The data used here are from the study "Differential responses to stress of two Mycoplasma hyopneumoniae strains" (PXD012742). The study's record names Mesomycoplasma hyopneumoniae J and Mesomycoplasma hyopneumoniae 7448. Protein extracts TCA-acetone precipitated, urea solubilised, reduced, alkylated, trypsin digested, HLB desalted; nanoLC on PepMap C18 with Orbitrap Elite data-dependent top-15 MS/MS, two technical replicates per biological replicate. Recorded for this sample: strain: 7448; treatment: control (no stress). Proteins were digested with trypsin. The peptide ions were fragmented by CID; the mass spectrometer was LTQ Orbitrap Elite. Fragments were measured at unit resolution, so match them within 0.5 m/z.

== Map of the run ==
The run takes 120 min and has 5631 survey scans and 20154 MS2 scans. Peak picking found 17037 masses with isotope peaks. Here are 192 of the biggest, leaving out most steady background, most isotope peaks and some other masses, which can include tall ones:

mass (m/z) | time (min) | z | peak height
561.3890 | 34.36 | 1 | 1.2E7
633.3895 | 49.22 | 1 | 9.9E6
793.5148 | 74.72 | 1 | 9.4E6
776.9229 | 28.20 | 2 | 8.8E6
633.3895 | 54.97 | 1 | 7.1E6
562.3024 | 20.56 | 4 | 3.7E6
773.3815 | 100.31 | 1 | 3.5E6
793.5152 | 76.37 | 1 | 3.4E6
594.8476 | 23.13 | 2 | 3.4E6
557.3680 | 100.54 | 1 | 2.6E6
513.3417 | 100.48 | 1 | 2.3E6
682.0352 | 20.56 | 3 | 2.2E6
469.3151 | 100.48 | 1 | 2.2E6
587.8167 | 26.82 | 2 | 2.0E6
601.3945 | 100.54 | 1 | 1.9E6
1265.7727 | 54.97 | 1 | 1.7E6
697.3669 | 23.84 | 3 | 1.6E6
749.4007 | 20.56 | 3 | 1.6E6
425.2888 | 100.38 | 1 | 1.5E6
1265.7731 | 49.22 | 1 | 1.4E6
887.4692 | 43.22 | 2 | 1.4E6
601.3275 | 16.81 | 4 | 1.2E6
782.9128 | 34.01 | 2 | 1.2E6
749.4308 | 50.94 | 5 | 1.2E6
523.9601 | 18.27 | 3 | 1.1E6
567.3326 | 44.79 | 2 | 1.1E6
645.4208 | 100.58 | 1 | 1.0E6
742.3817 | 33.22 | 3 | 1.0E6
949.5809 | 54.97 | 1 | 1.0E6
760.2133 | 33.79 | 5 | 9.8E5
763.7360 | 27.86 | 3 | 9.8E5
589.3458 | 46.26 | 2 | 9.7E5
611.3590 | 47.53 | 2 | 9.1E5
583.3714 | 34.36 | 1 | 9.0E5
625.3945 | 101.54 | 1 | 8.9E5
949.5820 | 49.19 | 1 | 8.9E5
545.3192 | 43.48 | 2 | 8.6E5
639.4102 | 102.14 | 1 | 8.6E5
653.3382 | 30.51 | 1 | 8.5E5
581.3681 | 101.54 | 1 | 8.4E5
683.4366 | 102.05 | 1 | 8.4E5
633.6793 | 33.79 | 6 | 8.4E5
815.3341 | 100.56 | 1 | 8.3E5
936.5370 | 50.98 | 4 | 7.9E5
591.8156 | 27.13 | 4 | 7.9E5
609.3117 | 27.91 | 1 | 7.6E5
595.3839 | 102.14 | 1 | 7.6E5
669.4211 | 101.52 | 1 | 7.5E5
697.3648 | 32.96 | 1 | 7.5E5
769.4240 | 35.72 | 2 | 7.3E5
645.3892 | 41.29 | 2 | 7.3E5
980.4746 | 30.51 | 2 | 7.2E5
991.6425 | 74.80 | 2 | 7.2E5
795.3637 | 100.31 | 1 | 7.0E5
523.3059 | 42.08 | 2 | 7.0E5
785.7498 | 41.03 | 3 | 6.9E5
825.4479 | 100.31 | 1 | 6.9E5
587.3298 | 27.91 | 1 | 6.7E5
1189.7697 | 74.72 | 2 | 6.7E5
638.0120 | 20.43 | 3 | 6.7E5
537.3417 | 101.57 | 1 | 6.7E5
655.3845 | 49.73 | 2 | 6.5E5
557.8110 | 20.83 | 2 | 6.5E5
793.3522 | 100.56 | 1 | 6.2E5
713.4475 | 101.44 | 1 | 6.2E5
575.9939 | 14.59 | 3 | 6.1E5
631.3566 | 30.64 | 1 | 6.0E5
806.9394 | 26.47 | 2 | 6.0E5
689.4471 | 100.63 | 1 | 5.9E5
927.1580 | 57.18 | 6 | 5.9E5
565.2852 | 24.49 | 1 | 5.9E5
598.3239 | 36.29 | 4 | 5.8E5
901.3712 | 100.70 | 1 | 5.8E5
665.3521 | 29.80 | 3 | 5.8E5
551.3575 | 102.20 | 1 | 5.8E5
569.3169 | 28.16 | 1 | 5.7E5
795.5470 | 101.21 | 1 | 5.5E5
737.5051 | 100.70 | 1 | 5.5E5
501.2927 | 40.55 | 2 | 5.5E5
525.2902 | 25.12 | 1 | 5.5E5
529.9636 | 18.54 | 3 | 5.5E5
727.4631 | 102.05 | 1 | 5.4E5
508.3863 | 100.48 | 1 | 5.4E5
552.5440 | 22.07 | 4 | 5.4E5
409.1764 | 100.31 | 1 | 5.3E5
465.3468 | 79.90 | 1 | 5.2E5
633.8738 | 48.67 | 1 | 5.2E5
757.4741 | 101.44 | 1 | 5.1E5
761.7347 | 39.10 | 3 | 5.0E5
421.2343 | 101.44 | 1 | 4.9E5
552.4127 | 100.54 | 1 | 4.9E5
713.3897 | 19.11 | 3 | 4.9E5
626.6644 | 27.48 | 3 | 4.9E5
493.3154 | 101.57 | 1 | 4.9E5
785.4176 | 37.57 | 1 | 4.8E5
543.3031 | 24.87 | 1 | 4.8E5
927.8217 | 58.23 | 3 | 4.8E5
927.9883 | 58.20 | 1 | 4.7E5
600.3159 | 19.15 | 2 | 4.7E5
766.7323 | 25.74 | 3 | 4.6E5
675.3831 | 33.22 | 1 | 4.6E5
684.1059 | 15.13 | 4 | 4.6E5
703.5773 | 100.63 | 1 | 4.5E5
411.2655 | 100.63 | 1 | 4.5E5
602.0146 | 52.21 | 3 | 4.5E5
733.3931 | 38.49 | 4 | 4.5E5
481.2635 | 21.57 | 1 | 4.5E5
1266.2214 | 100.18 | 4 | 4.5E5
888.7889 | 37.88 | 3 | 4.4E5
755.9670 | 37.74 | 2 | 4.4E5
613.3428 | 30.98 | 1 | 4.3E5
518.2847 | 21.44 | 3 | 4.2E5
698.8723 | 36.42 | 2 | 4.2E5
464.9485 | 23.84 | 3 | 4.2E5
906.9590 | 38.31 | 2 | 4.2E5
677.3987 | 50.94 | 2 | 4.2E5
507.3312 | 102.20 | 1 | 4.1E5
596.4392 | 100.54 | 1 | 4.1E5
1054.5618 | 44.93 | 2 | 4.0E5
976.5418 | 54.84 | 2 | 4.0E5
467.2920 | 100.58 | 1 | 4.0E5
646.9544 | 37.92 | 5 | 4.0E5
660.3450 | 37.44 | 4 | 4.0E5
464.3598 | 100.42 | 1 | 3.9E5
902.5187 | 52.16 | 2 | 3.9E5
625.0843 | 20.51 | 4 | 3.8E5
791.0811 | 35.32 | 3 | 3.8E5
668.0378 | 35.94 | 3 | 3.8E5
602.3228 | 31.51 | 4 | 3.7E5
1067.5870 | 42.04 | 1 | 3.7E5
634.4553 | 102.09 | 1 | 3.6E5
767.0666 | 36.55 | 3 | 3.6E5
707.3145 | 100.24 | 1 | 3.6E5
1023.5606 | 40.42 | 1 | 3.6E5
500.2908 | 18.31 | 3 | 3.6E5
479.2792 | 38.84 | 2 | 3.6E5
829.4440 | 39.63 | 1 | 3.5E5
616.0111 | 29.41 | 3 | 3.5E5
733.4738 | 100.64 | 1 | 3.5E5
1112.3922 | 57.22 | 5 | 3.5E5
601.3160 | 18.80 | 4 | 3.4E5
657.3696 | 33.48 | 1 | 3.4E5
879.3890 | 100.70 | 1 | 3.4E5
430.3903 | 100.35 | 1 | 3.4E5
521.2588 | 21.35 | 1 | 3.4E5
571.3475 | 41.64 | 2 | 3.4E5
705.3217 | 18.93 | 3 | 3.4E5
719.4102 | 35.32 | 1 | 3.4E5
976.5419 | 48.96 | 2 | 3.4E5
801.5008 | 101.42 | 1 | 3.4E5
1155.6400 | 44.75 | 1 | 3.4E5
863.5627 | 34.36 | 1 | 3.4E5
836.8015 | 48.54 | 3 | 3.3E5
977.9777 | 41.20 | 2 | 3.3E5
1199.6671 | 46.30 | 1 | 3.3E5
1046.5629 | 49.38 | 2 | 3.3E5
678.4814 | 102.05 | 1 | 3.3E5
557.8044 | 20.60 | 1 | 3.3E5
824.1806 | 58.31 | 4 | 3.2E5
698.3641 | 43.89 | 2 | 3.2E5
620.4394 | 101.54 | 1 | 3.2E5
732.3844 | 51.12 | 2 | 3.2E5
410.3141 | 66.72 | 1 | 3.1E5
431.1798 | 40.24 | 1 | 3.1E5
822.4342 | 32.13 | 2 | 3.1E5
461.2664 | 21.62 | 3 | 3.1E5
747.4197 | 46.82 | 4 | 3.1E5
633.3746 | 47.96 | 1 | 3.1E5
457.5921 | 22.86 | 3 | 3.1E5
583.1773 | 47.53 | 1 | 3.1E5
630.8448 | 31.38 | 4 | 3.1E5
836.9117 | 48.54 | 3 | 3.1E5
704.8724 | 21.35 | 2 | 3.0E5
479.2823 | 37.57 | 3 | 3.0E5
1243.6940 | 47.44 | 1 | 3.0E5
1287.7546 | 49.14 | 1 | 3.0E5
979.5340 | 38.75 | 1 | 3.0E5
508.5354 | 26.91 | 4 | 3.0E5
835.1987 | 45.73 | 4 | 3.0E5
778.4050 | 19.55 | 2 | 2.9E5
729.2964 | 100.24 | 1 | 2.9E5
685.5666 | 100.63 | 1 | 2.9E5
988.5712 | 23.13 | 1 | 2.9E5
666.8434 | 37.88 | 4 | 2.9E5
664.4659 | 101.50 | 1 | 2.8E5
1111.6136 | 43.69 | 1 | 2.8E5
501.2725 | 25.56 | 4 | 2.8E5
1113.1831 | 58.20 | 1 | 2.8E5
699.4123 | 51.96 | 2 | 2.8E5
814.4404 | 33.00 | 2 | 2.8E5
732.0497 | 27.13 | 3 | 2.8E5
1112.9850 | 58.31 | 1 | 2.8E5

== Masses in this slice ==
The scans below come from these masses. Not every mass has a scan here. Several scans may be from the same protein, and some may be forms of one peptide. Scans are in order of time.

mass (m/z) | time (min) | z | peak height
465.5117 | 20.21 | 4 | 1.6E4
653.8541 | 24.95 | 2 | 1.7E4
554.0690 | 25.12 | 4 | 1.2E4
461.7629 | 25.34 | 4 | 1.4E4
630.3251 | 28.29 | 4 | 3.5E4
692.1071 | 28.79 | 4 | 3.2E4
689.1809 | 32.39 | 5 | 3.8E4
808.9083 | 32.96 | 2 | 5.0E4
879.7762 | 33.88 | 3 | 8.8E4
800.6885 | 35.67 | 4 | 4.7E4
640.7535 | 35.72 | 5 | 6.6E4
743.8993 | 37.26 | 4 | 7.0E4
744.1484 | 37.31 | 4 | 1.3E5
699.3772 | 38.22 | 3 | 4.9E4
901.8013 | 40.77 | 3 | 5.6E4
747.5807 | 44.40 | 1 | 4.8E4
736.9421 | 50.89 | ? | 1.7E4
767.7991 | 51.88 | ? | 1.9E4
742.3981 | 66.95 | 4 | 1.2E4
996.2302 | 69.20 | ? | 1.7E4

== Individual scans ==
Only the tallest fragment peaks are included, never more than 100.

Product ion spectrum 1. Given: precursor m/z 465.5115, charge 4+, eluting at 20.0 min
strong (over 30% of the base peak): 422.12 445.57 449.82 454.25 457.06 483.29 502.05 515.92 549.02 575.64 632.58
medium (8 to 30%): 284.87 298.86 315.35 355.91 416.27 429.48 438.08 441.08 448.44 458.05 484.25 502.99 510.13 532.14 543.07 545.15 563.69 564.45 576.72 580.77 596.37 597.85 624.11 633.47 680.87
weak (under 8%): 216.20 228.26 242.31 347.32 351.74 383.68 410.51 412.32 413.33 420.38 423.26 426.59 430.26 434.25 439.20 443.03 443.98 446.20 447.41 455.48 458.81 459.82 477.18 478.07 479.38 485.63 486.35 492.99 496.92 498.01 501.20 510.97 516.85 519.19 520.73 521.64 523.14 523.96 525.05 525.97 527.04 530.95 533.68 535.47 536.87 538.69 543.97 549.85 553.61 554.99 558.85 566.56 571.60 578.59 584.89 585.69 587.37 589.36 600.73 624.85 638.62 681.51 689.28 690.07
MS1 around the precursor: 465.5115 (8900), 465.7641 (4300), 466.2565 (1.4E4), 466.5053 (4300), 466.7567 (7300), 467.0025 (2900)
Interpreted peaks: {"502.05": "y8^2", "575.64": "y9^2", "632.58": "y10^2", "422.12": "y10^3", "515.92": "y13^3", "549.02": "y14^3", "216.20": "b2", "315.35": "b3", "483.29": "b5", "596.37": "b6", "298.86": "b6^2", "355.91": "b7^2", "429.48": "b8^2", "484.25": "b5 13C"}
Top hit: SKVPALNM(ox)LYNSLHKK (98%)

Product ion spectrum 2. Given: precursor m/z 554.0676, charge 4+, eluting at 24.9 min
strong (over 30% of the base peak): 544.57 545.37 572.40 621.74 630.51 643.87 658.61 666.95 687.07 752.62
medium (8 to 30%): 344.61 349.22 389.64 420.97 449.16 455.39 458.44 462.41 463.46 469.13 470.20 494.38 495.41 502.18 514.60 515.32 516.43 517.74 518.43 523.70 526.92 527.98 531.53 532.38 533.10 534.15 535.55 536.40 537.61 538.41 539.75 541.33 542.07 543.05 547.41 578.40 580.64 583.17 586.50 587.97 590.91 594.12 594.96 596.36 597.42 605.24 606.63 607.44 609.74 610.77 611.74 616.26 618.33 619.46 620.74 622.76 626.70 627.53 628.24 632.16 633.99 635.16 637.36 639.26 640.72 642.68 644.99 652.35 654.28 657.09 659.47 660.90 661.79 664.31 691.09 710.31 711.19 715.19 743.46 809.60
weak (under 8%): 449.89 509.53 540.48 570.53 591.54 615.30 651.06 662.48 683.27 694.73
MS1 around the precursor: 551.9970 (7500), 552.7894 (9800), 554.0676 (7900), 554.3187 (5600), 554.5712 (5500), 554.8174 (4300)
Interpreted peaks: {"630.51": "y10^2", "687.07": "y11^2", "752.62": "y12^2", "809.60": "y13^2", "666.95": "y17^3", "596.36": "b6", "651.06": "b12-H2O^2", "597.42": "b6 13C"}
Top hit: SKVPALNMLYNSLHKKELK (40%)

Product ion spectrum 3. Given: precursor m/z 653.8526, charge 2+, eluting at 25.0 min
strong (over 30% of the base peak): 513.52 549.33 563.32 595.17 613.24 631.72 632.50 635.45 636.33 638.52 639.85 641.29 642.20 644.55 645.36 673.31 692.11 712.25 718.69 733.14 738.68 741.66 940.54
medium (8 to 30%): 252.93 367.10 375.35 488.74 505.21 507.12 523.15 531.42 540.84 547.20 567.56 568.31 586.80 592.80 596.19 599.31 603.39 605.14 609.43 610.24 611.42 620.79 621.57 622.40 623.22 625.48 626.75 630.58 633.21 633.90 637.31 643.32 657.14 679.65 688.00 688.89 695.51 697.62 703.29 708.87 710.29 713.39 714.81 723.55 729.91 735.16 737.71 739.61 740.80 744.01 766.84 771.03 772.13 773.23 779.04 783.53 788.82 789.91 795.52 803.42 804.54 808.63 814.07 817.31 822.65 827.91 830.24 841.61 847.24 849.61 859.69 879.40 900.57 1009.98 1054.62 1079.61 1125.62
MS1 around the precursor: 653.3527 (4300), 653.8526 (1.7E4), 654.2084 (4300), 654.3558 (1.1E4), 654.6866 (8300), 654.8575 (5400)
Interpreted peaks: {"252.93": "y2", "367.10": "y3", "595.17": "y5", "879.40": "y8", "1079.61": "y10", "599.31": "b6", "712.25": "b7", "940.54": "b9", "1054.62": "b10", "1125.62": "b11", "563.32": "b11^2", "644.55": "parent-H2O^2", "713.39": "b7 13C"}
Top hit: VKLSNGIEVNAY (99%)

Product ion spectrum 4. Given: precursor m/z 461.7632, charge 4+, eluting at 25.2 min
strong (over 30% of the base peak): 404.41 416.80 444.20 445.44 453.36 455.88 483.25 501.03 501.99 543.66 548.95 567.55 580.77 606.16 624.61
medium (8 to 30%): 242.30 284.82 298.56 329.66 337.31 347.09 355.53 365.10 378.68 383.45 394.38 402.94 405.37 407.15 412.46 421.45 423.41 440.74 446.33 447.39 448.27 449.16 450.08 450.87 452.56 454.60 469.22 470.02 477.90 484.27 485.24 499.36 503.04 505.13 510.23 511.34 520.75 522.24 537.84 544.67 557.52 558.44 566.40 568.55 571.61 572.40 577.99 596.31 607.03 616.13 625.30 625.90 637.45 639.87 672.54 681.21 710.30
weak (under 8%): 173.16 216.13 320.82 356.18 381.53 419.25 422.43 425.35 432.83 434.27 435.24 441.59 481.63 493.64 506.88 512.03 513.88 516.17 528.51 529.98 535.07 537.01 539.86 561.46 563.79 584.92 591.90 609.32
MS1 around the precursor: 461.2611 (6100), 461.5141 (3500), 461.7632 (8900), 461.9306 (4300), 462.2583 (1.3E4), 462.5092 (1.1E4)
Interpreted peaks: {"445.44": "y7^2", "567.55": "y9^2", "624.61": "y10^2", "416.80": "y10^3", "543.66": "y14^3", "216.13": "b2", "483.25": "b5", "596.31": "b6", "710.30": "b7", "421.45": "b8^2", "484.27": "b5 13C"}
Top hit: SKVPALNMLYNSLHKK as its M+1 isotope (85%); or SKVPALNMLYN(deam)SLHKK (5%)
A deamidated peptide is hard to tell from a heavier isotope of the unmodified one.

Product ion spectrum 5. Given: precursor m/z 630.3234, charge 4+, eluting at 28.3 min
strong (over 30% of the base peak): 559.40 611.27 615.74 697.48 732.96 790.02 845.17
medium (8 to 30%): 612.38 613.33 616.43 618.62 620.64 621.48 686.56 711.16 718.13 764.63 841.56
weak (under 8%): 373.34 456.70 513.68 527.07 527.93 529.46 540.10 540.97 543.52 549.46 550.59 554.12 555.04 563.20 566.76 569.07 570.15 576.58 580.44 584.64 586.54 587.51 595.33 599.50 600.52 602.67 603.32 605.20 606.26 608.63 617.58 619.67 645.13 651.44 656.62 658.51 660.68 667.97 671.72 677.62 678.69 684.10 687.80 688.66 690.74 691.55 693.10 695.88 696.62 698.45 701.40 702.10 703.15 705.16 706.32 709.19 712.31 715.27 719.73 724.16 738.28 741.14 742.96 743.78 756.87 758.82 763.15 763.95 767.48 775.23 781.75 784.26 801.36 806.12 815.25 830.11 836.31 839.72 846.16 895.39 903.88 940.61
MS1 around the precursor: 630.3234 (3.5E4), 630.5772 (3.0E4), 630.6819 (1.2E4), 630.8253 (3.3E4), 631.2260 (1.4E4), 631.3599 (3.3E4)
Interpreted peaks: {"559.40": "y10^2", "615.74": "y11^2", "697.48": "y12^2", "732.96": "y13^2", "790.02": "y14^2", "764.63": "y21^3", "841.56": "b8"}
Top hit: VKLSNGIEVNAYIPGEGHNLQEH (90%)

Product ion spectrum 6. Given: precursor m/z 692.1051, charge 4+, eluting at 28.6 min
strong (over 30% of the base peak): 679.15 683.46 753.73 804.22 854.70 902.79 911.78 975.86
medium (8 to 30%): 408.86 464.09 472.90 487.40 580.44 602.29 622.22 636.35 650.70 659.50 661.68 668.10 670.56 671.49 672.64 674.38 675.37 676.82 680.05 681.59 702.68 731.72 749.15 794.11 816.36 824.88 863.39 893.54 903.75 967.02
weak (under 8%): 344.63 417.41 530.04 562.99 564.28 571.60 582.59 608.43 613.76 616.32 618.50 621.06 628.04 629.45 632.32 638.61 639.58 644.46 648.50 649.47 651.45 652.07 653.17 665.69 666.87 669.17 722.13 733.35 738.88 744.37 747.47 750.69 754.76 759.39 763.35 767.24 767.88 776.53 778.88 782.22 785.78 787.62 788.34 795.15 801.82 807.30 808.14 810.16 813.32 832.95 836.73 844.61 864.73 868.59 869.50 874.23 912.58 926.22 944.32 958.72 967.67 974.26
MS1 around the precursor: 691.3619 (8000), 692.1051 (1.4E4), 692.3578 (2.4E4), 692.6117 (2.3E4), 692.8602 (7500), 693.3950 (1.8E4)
Interpreted peaks: {"671.49": "y6", "753.73": "y13^2", "804.22": "y14^2", "854.70": "y15^2", "911.78": "y16^2", "975.86": "y17^2", "731.72": "y19^3", "487.40": "b5", "816.36": "b8", "408.86": "b8^2", "472.90": "b9^2", "580.44": "b11^2", "681.59": "b13^2"}
Top hit: KAEGTSNQQNTTTELTNYLPELGKK (99%)

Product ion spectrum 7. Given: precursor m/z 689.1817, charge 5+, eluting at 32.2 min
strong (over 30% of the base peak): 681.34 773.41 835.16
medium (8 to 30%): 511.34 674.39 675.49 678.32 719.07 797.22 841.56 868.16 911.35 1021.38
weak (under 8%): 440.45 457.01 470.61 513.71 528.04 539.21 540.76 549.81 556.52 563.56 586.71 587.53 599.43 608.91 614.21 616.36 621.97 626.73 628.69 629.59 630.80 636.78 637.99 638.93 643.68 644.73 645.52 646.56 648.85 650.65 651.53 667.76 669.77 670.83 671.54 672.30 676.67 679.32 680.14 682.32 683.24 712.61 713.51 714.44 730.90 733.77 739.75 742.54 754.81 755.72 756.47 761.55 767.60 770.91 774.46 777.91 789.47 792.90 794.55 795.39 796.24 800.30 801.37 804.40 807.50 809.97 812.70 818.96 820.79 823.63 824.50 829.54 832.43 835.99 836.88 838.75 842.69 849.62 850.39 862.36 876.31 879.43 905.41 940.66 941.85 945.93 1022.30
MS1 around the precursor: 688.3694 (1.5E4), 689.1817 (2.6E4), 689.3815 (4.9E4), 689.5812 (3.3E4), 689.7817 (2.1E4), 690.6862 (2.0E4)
Interpreted peaks: {"742.54": "y7", "1021.38": "y19^2", "681.34": "y19^3", "719.07": "y20^3", "773.41": "y21^3", "835.16": "y23^3", "868.16": "y24^3", "599.43": "b6", "841.56": "b8", "842.69": "b8 13C"}
Top hit: VKLSNGIEVNAYIPGEGHNLQEHSIVLIRGGK (80%)

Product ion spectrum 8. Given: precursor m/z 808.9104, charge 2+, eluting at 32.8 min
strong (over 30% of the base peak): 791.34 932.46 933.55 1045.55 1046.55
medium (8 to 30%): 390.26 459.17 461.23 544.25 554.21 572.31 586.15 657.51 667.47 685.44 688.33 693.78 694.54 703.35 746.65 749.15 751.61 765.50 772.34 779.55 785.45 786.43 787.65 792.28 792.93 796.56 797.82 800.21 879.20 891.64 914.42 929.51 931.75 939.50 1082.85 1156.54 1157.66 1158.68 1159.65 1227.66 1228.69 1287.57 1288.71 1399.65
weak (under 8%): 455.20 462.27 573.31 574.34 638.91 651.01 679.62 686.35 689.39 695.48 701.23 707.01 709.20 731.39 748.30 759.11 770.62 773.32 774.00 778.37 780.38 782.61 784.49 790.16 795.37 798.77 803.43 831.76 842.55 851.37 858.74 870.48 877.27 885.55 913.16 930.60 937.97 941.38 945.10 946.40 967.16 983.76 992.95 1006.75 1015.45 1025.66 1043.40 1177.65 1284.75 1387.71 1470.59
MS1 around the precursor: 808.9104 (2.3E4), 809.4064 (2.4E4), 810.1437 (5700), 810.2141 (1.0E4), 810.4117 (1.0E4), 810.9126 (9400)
Interpreted peaks: {"390.26": "y4", "461.23": "y5", "574.34": "y6", "688.33": "y7", "803.43": "y8", "932.46": "y9", "1045.55": "y10", "1158.68": "y11", "1287.57": "y12", "459.17": "b4", "572.31": "b5", "685.44": "b6", "929.51": "b8", "1043.40": "b9", "1156.54": "b10", "1227.66": "b11", "1284.75": "b12", "1399.65": "b13", "1470.59": "b14", "785.45": "y8-H2O", "914.42": "y9-H2O", "554.21": "b5-H2O", "667.47": "b6-H2O", "544.25": "a5", "657.51": "a6", "786.43": "y8-NH3 or a7", "800.21": "parent-H2O^2", "462.27": "y5 13C", "573.31": "b5 13C", "686.35": "b6 13C", "689.39": "y7 13C", "930.60": "b8 13C", "933.55": "y9 13C", "1046.55": "y10 13C", "1157.66": "b10 13C", "1159.65": "y11 13C", "1228.69": "b11 13C"}
Top hit: TEVELIEDNIAGDAK (99%)

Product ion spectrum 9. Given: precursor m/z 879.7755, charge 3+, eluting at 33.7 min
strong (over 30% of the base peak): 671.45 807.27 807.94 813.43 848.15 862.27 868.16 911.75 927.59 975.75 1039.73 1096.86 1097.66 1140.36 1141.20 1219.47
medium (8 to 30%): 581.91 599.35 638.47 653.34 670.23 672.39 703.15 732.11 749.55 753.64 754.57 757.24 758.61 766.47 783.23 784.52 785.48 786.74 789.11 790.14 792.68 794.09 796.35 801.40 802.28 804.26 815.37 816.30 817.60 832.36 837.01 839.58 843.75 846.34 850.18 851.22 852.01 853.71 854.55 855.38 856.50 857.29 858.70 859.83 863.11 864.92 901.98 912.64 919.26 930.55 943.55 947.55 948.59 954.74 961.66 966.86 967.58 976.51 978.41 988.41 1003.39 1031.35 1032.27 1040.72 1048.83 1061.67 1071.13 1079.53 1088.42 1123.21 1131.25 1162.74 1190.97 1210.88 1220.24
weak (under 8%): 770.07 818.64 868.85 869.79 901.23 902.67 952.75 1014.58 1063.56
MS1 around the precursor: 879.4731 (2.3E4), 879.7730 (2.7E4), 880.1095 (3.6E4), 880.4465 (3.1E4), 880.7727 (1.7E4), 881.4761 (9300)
Relative to scan 6, the neutral mass is about 128.09 Da lighter. The peaks in common include that scan's y6, y13^2, y14^2, y16^2 and y17^2.
Interpreted peaks: {"671.45": "y6", "784.52": "y7", "947.55": "y8", "1061.67": "y9", "1162.74": "y10", "703.15": "y12^2", "753.64": "y13^2", "804.26": "y14^2", "911.75": "y16^2", "975.75": "y17^2", "1039.73": "y18^2", "1140.36": "y20^2", "1219.47": "y22^2", "813.43": "y22^3", "816.30": "b8", "789.11": "b15^2", "927.59": "b17^2", "902.67": "y16-H2O^2", "1014.58": "b10-NH3", "930.55": "b9 or y8-NH3", "1096.86": "y19^2 or b20^2", "672.39": "y6 13C", "785.48": "y7 13C"}
Top hit: AEGTSNQQNTTTELTNYLPELGKK (99%)

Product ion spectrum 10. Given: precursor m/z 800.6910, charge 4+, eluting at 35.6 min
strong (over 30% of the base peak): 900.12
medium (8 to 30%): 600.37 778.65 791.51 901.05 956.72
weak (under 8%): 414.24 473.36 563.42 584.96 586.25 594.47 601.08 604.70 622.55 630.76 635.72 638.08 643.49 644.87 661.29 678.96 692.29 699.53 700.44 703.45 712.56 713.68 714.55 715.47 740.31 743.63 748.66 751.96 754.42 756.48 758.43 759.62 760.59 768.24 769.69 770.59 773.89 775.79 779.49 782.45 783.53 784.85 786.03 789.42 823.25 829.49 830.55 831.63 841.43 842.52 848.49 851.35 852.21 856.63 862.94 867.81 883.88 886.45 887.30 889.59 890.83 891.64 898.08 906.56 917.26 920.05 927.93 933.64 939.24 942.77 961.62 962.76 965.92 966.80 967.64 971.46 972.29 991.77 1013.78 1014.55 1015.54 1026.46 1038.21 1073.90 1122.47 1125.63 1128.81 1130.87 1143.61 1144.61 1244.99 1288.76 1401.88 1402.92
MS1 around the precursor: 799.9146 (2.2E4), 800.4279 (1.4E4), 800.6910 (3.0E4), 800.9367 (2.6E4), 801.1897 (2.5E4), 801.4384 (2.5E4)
Relative to scan 5, the neutral mass is about 681.47 Da heavier. The peaks in common include that scan's b8. Shifted by that mass, divided by the ion's charge: scan 5's y10^2 to 900.12 (y16^2 here), y11^2 to 956.72 (y17^2 here), y12^2 to 1038.21 (y18^2 here), y14^2 to 1130.87 (y20^2 here).
Interpreted peaks: {"900.12": "y16^2", "600.37": "y16^3", "956.72": "y17^2", "1038.21": "y18^2", "1130.87": "y20^2", "841.43": "b8", "1288.76": "b12", "1401.88": "b13", "778.65": "b15^2", "1402.92": "b13 13C"}
Top hit: VKLSNGIEVNAYIPGEGHNLQEHSIVLIR (99%)

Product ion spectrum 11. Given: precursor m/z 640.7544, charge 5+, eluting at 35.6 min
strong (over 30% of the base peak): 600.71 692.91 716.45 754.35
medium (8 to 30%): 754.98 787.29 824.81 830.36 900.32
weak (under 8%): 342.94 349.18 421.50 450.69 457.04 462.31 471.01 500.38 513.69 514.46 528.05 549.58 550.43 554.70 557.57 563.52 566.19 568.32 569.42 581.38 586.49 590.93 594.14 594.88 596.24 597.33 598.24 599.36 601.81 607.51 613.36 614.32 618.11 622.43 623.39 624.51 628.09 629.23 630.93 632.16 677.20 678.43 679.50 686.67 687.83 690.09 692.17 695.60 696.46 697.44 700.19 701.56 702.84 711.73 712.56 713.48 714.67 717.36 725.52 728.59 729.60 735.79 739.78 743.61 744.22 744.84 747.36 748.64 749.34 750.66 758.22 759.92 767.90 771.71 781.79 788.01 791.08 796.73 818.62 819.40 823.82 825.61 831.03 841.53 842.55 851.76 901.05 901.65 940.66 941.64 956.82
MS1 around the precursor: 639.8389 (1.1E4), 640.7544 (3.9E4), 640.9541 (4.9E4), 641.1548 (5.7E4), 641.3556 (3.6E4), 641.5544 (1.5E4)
Same neutral mass as scan 10, in a different charge state and at about the same time. Shared peaks include that scan's b8, y16^2 and y16^3.
Interpreted peaks: {"900.32": "y16^2", "600.71": "y16^3", "716.45": "y19^3", "754.35": "y20^3", "787.29": "y21^3", "830.36": "y22^3", "599.36": "b6", "712.56": "b7", "841.53": "b8", "842.55": "b8 13C"}
Top hit: VKLSNGIEVNAYIPGEGHNLQEHSIVLIR (99%)

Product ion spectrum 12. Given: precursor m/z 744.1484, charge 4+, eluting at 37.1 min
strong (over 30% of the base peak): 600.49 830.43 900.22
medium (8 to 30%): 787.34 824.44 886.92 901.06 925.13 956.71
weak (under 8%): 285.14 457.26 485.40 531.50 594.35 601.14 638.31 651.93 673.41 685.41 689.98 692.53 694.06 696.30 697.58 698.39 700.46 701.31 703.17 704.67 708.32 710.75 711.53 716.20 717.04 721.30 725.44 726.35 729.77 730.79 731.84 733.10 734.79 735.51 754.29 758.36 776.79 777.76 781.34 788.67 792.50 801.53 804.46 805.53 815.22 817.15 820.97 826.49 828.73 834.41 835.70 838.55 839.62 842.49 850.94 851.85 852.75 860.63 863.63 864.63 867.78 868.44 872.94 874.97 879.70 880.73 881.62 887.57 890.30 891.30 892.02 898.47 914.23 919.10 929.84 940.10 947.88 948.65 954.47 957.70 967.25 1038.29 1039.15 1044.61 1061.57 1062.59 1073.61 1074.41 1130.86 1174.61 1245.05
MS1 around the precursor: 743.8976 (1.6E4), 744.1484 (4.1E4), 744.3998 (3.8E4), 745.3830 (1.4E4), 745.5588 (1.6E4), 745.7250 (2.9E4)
Interpreted peaks: {"700.46": "y6", "900.22": "y16^2", "600.49": "y16^3", "956.71": "y17^2", "830.43": "y22^3", "886.92": "y24^3", "925.13": "y25^3", "485.40": "b5", "898.47": "b9", "1061.57": "b10", "1174.61": "b11", "787.34": "y21^3 or b22^3", "824.44": "y22-H2O^3 or y22-NH3^3", "1062.59": "b10 13C"}
Top hit: LSNGIEVNAYIPGEGHNLQEHSIVLIR as its M+1 isotope (95%)

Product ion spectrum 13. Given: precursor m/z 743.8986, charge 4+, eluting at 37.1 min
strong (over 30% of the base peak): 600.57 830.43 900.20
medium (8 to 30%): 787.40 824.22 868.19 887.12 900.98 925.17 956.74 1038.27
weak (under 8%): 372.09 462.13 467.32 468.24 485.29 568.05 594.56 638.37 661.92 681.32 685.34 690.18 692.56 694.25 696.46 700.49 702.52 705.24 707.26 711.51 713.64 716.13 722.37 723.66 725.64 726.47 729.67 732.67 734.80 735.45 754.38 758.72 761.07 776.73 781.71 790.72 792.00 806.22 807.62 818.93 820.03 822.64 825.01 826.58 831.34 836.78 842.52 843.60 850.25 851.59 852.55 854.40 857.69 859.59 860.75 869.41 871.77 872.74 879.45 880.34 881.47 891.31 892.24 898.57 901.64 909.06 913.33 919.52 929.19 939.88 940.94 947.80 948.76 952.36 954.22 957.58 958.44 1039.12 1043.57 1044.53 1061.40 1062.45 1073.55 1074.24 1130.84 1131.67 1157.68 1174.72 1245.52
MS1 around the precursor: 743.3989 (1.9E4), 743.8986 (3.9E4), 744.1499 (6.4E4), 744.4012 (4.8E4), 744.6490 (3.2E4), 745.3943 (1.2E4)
Against scan 10, this peptide measures about 227.17 Da lighter. The peaks in common include that scan's y16^2, y16^3, y17^2, y18^2 and y20^2. Shifted by that mass: that scan's b12 to 1061.40 (b10 here).
Interpreted peaks: {"851.59": "y15^2", "900.20": "y16^2", "600.57": "y16^3", "956.74": "y17^2", "1038.27": "y18^2", "1073.55": "y19^2", "1130.84": "y20^2", "830.43": "y22^3", "868.19": "y23^3", "887.12": "y24^3", "925.17": "y25^3", "485.29": "b5", "898.57": "b9", "1061.40": "b10", "824.22": "y22-H2O^3", "468.24": "b5-NH3", "1044.53": "b10-NH3", "787.40": "y21^3 or b22^3", "1062.45": "b10 13C"}
Top hit: LSNGIEVNAYIPGEGHNLQEHSIVLIR (99%)

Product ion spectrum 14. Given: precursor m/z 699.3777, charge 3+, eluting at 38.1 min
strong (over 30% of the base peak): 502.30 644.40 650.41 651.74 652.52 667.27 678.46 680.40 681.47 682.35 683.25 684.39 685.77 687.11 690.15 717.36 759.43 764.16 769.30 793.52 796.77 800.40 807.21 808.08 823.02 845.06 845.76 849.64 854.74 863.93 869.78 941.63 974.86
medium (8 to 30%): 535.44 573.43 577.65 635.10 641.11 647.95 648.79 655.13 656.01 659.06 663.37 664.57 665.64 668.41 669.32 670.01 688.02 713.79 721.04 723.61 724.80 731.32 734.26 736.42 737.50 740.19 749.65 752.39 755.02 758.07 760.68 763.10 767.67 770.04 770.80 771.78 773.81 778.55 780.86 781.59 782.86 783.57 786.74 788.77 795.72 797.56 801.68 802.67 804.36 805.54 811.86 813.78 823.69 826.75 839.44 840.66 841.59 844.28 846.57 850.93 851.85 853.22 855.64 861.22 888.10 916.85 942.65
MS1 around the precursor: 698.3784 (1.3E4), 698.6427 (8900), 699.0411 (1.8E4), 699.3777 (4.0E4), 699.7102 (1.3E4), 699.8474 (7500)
Interpreted peaks: {"650.41": "y5", "778.55": "y6", "941.63": "y7", "535.44": "y8^2", "755.02": "y12^2", "805.54": "y13^2", "869.78": "y14^2", "723.61": "b12^2", "942.65": "y7 13C"}
Top hit: ELDKTVLNLQYQFQEVK as its M+1 isotope (60%)

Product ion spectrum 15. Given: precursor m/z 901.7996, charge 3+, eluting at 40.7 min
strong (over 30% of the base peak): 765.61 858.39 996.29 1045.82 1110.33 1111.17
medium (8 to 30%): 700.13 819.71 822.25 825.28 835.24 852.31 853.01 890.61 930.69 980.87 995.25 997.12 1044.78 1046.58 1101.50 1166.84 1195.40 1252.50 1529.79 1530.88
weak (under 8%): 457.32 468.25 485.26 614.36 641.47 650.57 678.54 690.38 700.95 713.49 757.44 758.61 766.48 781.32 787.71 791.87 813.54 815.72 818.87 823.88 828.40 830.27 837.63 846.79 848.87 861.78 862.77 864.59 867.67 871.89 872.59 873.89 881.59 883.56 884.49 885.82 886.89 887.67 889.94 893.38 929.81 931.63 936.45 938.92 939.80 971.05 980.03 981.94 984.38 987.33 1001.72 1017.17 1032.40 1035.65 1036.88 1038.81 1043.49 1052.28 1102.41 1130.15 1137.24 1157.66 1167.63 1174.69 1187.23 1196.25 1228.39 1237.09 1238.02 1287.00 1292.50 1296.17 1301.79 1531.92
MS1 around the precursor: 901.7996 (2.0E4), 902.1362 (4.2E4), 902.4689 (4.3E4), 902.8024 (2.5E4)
Compared with scan 13, the neutral mass is about 269.19 Da lighter. Recurring here: that scan's b5. Shifted by that mass, divided by the ion's charge: scan 13's y16^2 to 765.61 (y14^2 here), y17^2 to 822.25 (y15^2 here), y20^2 to 996.29 (y18^2 here), y25^3 to 835.24 (y23^3 here).
Interpreted peaks: {"1529.79": "y14", "765.61": "y14^2", "822.25": "y15^2", "996.29": "y18^2", "1045.82": "y19^2", "1110.33": "y20^2", "1166.84": "y21^2", "1195.40": "y22^2", "1252.50": "y23^2", "835.24": "y23^3", "485.26": "b5", "614.36": "b6", "713.49": "b7", "1174.69": "b11", "858.39": "b24^3", "995.25": "b19-H2O^2", "825.28": "y7 or b23^3", "1101.50": "y20-NH3^2 or y20-H2O^2", "1530.88": "y14 13C"}
Top hit: LSNGIEVNAYIPGEGHNLQEHSIVL (99%)

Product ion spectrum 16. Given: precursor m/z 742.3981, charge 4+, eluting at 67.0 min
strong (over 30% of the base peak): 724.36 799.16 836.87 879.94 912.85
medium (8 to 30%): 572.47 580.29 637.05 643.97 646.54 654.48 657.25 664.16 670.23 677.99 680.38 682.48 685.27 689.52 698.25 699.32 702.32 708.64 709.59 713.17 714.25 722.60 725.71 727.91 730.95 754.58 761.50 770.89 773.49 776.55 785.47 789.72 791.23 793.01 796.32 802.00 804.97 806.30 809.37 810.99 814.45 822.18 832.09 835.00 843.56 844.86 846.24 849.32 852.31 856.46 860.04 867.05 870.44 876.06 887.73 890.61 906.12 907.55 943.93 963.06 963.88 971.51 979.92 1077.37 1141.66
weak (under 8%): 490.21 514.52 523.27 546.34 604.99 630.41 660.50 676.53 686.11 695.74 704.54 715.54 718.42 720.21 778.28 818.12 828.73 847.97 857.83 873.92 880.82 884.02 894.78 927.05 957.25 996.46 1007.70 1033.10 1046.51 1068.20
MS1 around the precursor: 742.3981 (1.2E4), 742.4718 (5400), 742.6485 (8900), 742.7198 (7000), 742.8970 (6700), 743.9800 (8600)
Interpreted peaks: {"870.44": "y15^2", "906.12": "y16^2", "1077.37": "y19^2", "1141.66": "y20^2", "799.16": "y21^3", "836.87": "y22^3", "879.94": "y23^3", "856.46": "b16^2", "814.45": "b7 or y7-H2O", "912.85": "b17^2 or y24^3"}
Top hit: TEVELIEDNIAGDAKLLYFVLRDDSK (98%)

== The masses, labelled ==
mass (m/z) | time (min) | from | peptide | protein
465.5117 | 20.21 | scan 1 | SKVPALNM(ox)LYNSLHKK | rpsL
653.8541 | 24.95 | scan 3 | VKLSNGIEVNAY | rpsL
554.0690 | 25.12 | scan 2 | SKVPALNMLYNSLHKKELK (only a guess) | rpsL, if the peptide is right
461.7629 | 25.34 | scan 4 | SKVPALNMLYNSLHKK as its M+1 isotope | rpsL
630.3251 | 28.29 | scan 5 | VKLSNGIEVNAYIPGEGHNLQEH | rpsL
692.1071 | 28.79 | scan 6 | KAEGTSNQQNTTTELTNYLPELGKK | Protein P97-copy 1 (Q4A8G7)
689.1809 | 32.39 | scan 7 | VKLSNGIEVNAYIPGEGHNLQEHSIVLIRGGK (uncertain) | rpsL, if the peptide is right
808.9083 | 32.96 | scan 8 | TEVELIEDNIAGDAK | Protein P97-copy 1 (Q4A8G7)
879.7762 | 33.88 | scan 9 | AEGTSNQQNTTTELTNYLPELGKK | Protein P97-copy 1 (Q4A8G7)
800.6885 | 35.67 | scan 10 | VKLSNGIEVNAYIPGEGHNLQEHSIVLIR | rpsL
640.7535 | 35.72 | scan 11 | VKLSNGIEVNAYIPGEGHNLQEHSIVLIR | rpsL
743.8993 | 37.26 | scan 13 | LSNGIEVNAYIPGEGHNLQEHSIVLIR | rpsL
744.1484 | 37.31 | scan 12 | LSNGIEVNAYIPGEGHNLQEHSIVLIR as its M+1 isotope | rpsL
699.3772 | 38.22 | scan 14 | ELDKTVLNLQYQFQEVK as its M+1 isotope (uncertain) | Protein P97-copy 1 (Q4A8G7), if the peptide is right
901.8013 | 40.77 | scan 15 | LSNGIEVNAYIPGEGHNLQEHSIVL | rpsL
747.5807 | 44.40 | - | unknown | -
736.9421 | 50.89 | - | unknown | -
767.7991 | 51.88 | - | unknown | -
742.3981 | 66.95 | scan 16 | TEVELIEDNIAGDAKLLYFVLRDDSK | Protein P97-copy 1 (Q4A8G7)
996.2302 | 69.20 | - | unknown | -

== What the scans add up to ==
- Scans 1, 3, 4, 5, 10, 11, 12, 13 and 15: 6 peptides of Small ribosomal subunit protein uS12 (rpsL, Q4A8T5). These scans cover residues 19-34 and 68-96 of its 139 residues. Scans 2 and 7 may belong here too.
- Scans 6, 8, 9 and 16: 4 peptides of Protein P97-copy 1 (MHP7448_0198, Q4A8G7). These scans cover residues 999-1023 and 1037-1062 of its 1089 residues. Scan 14 may belong here too.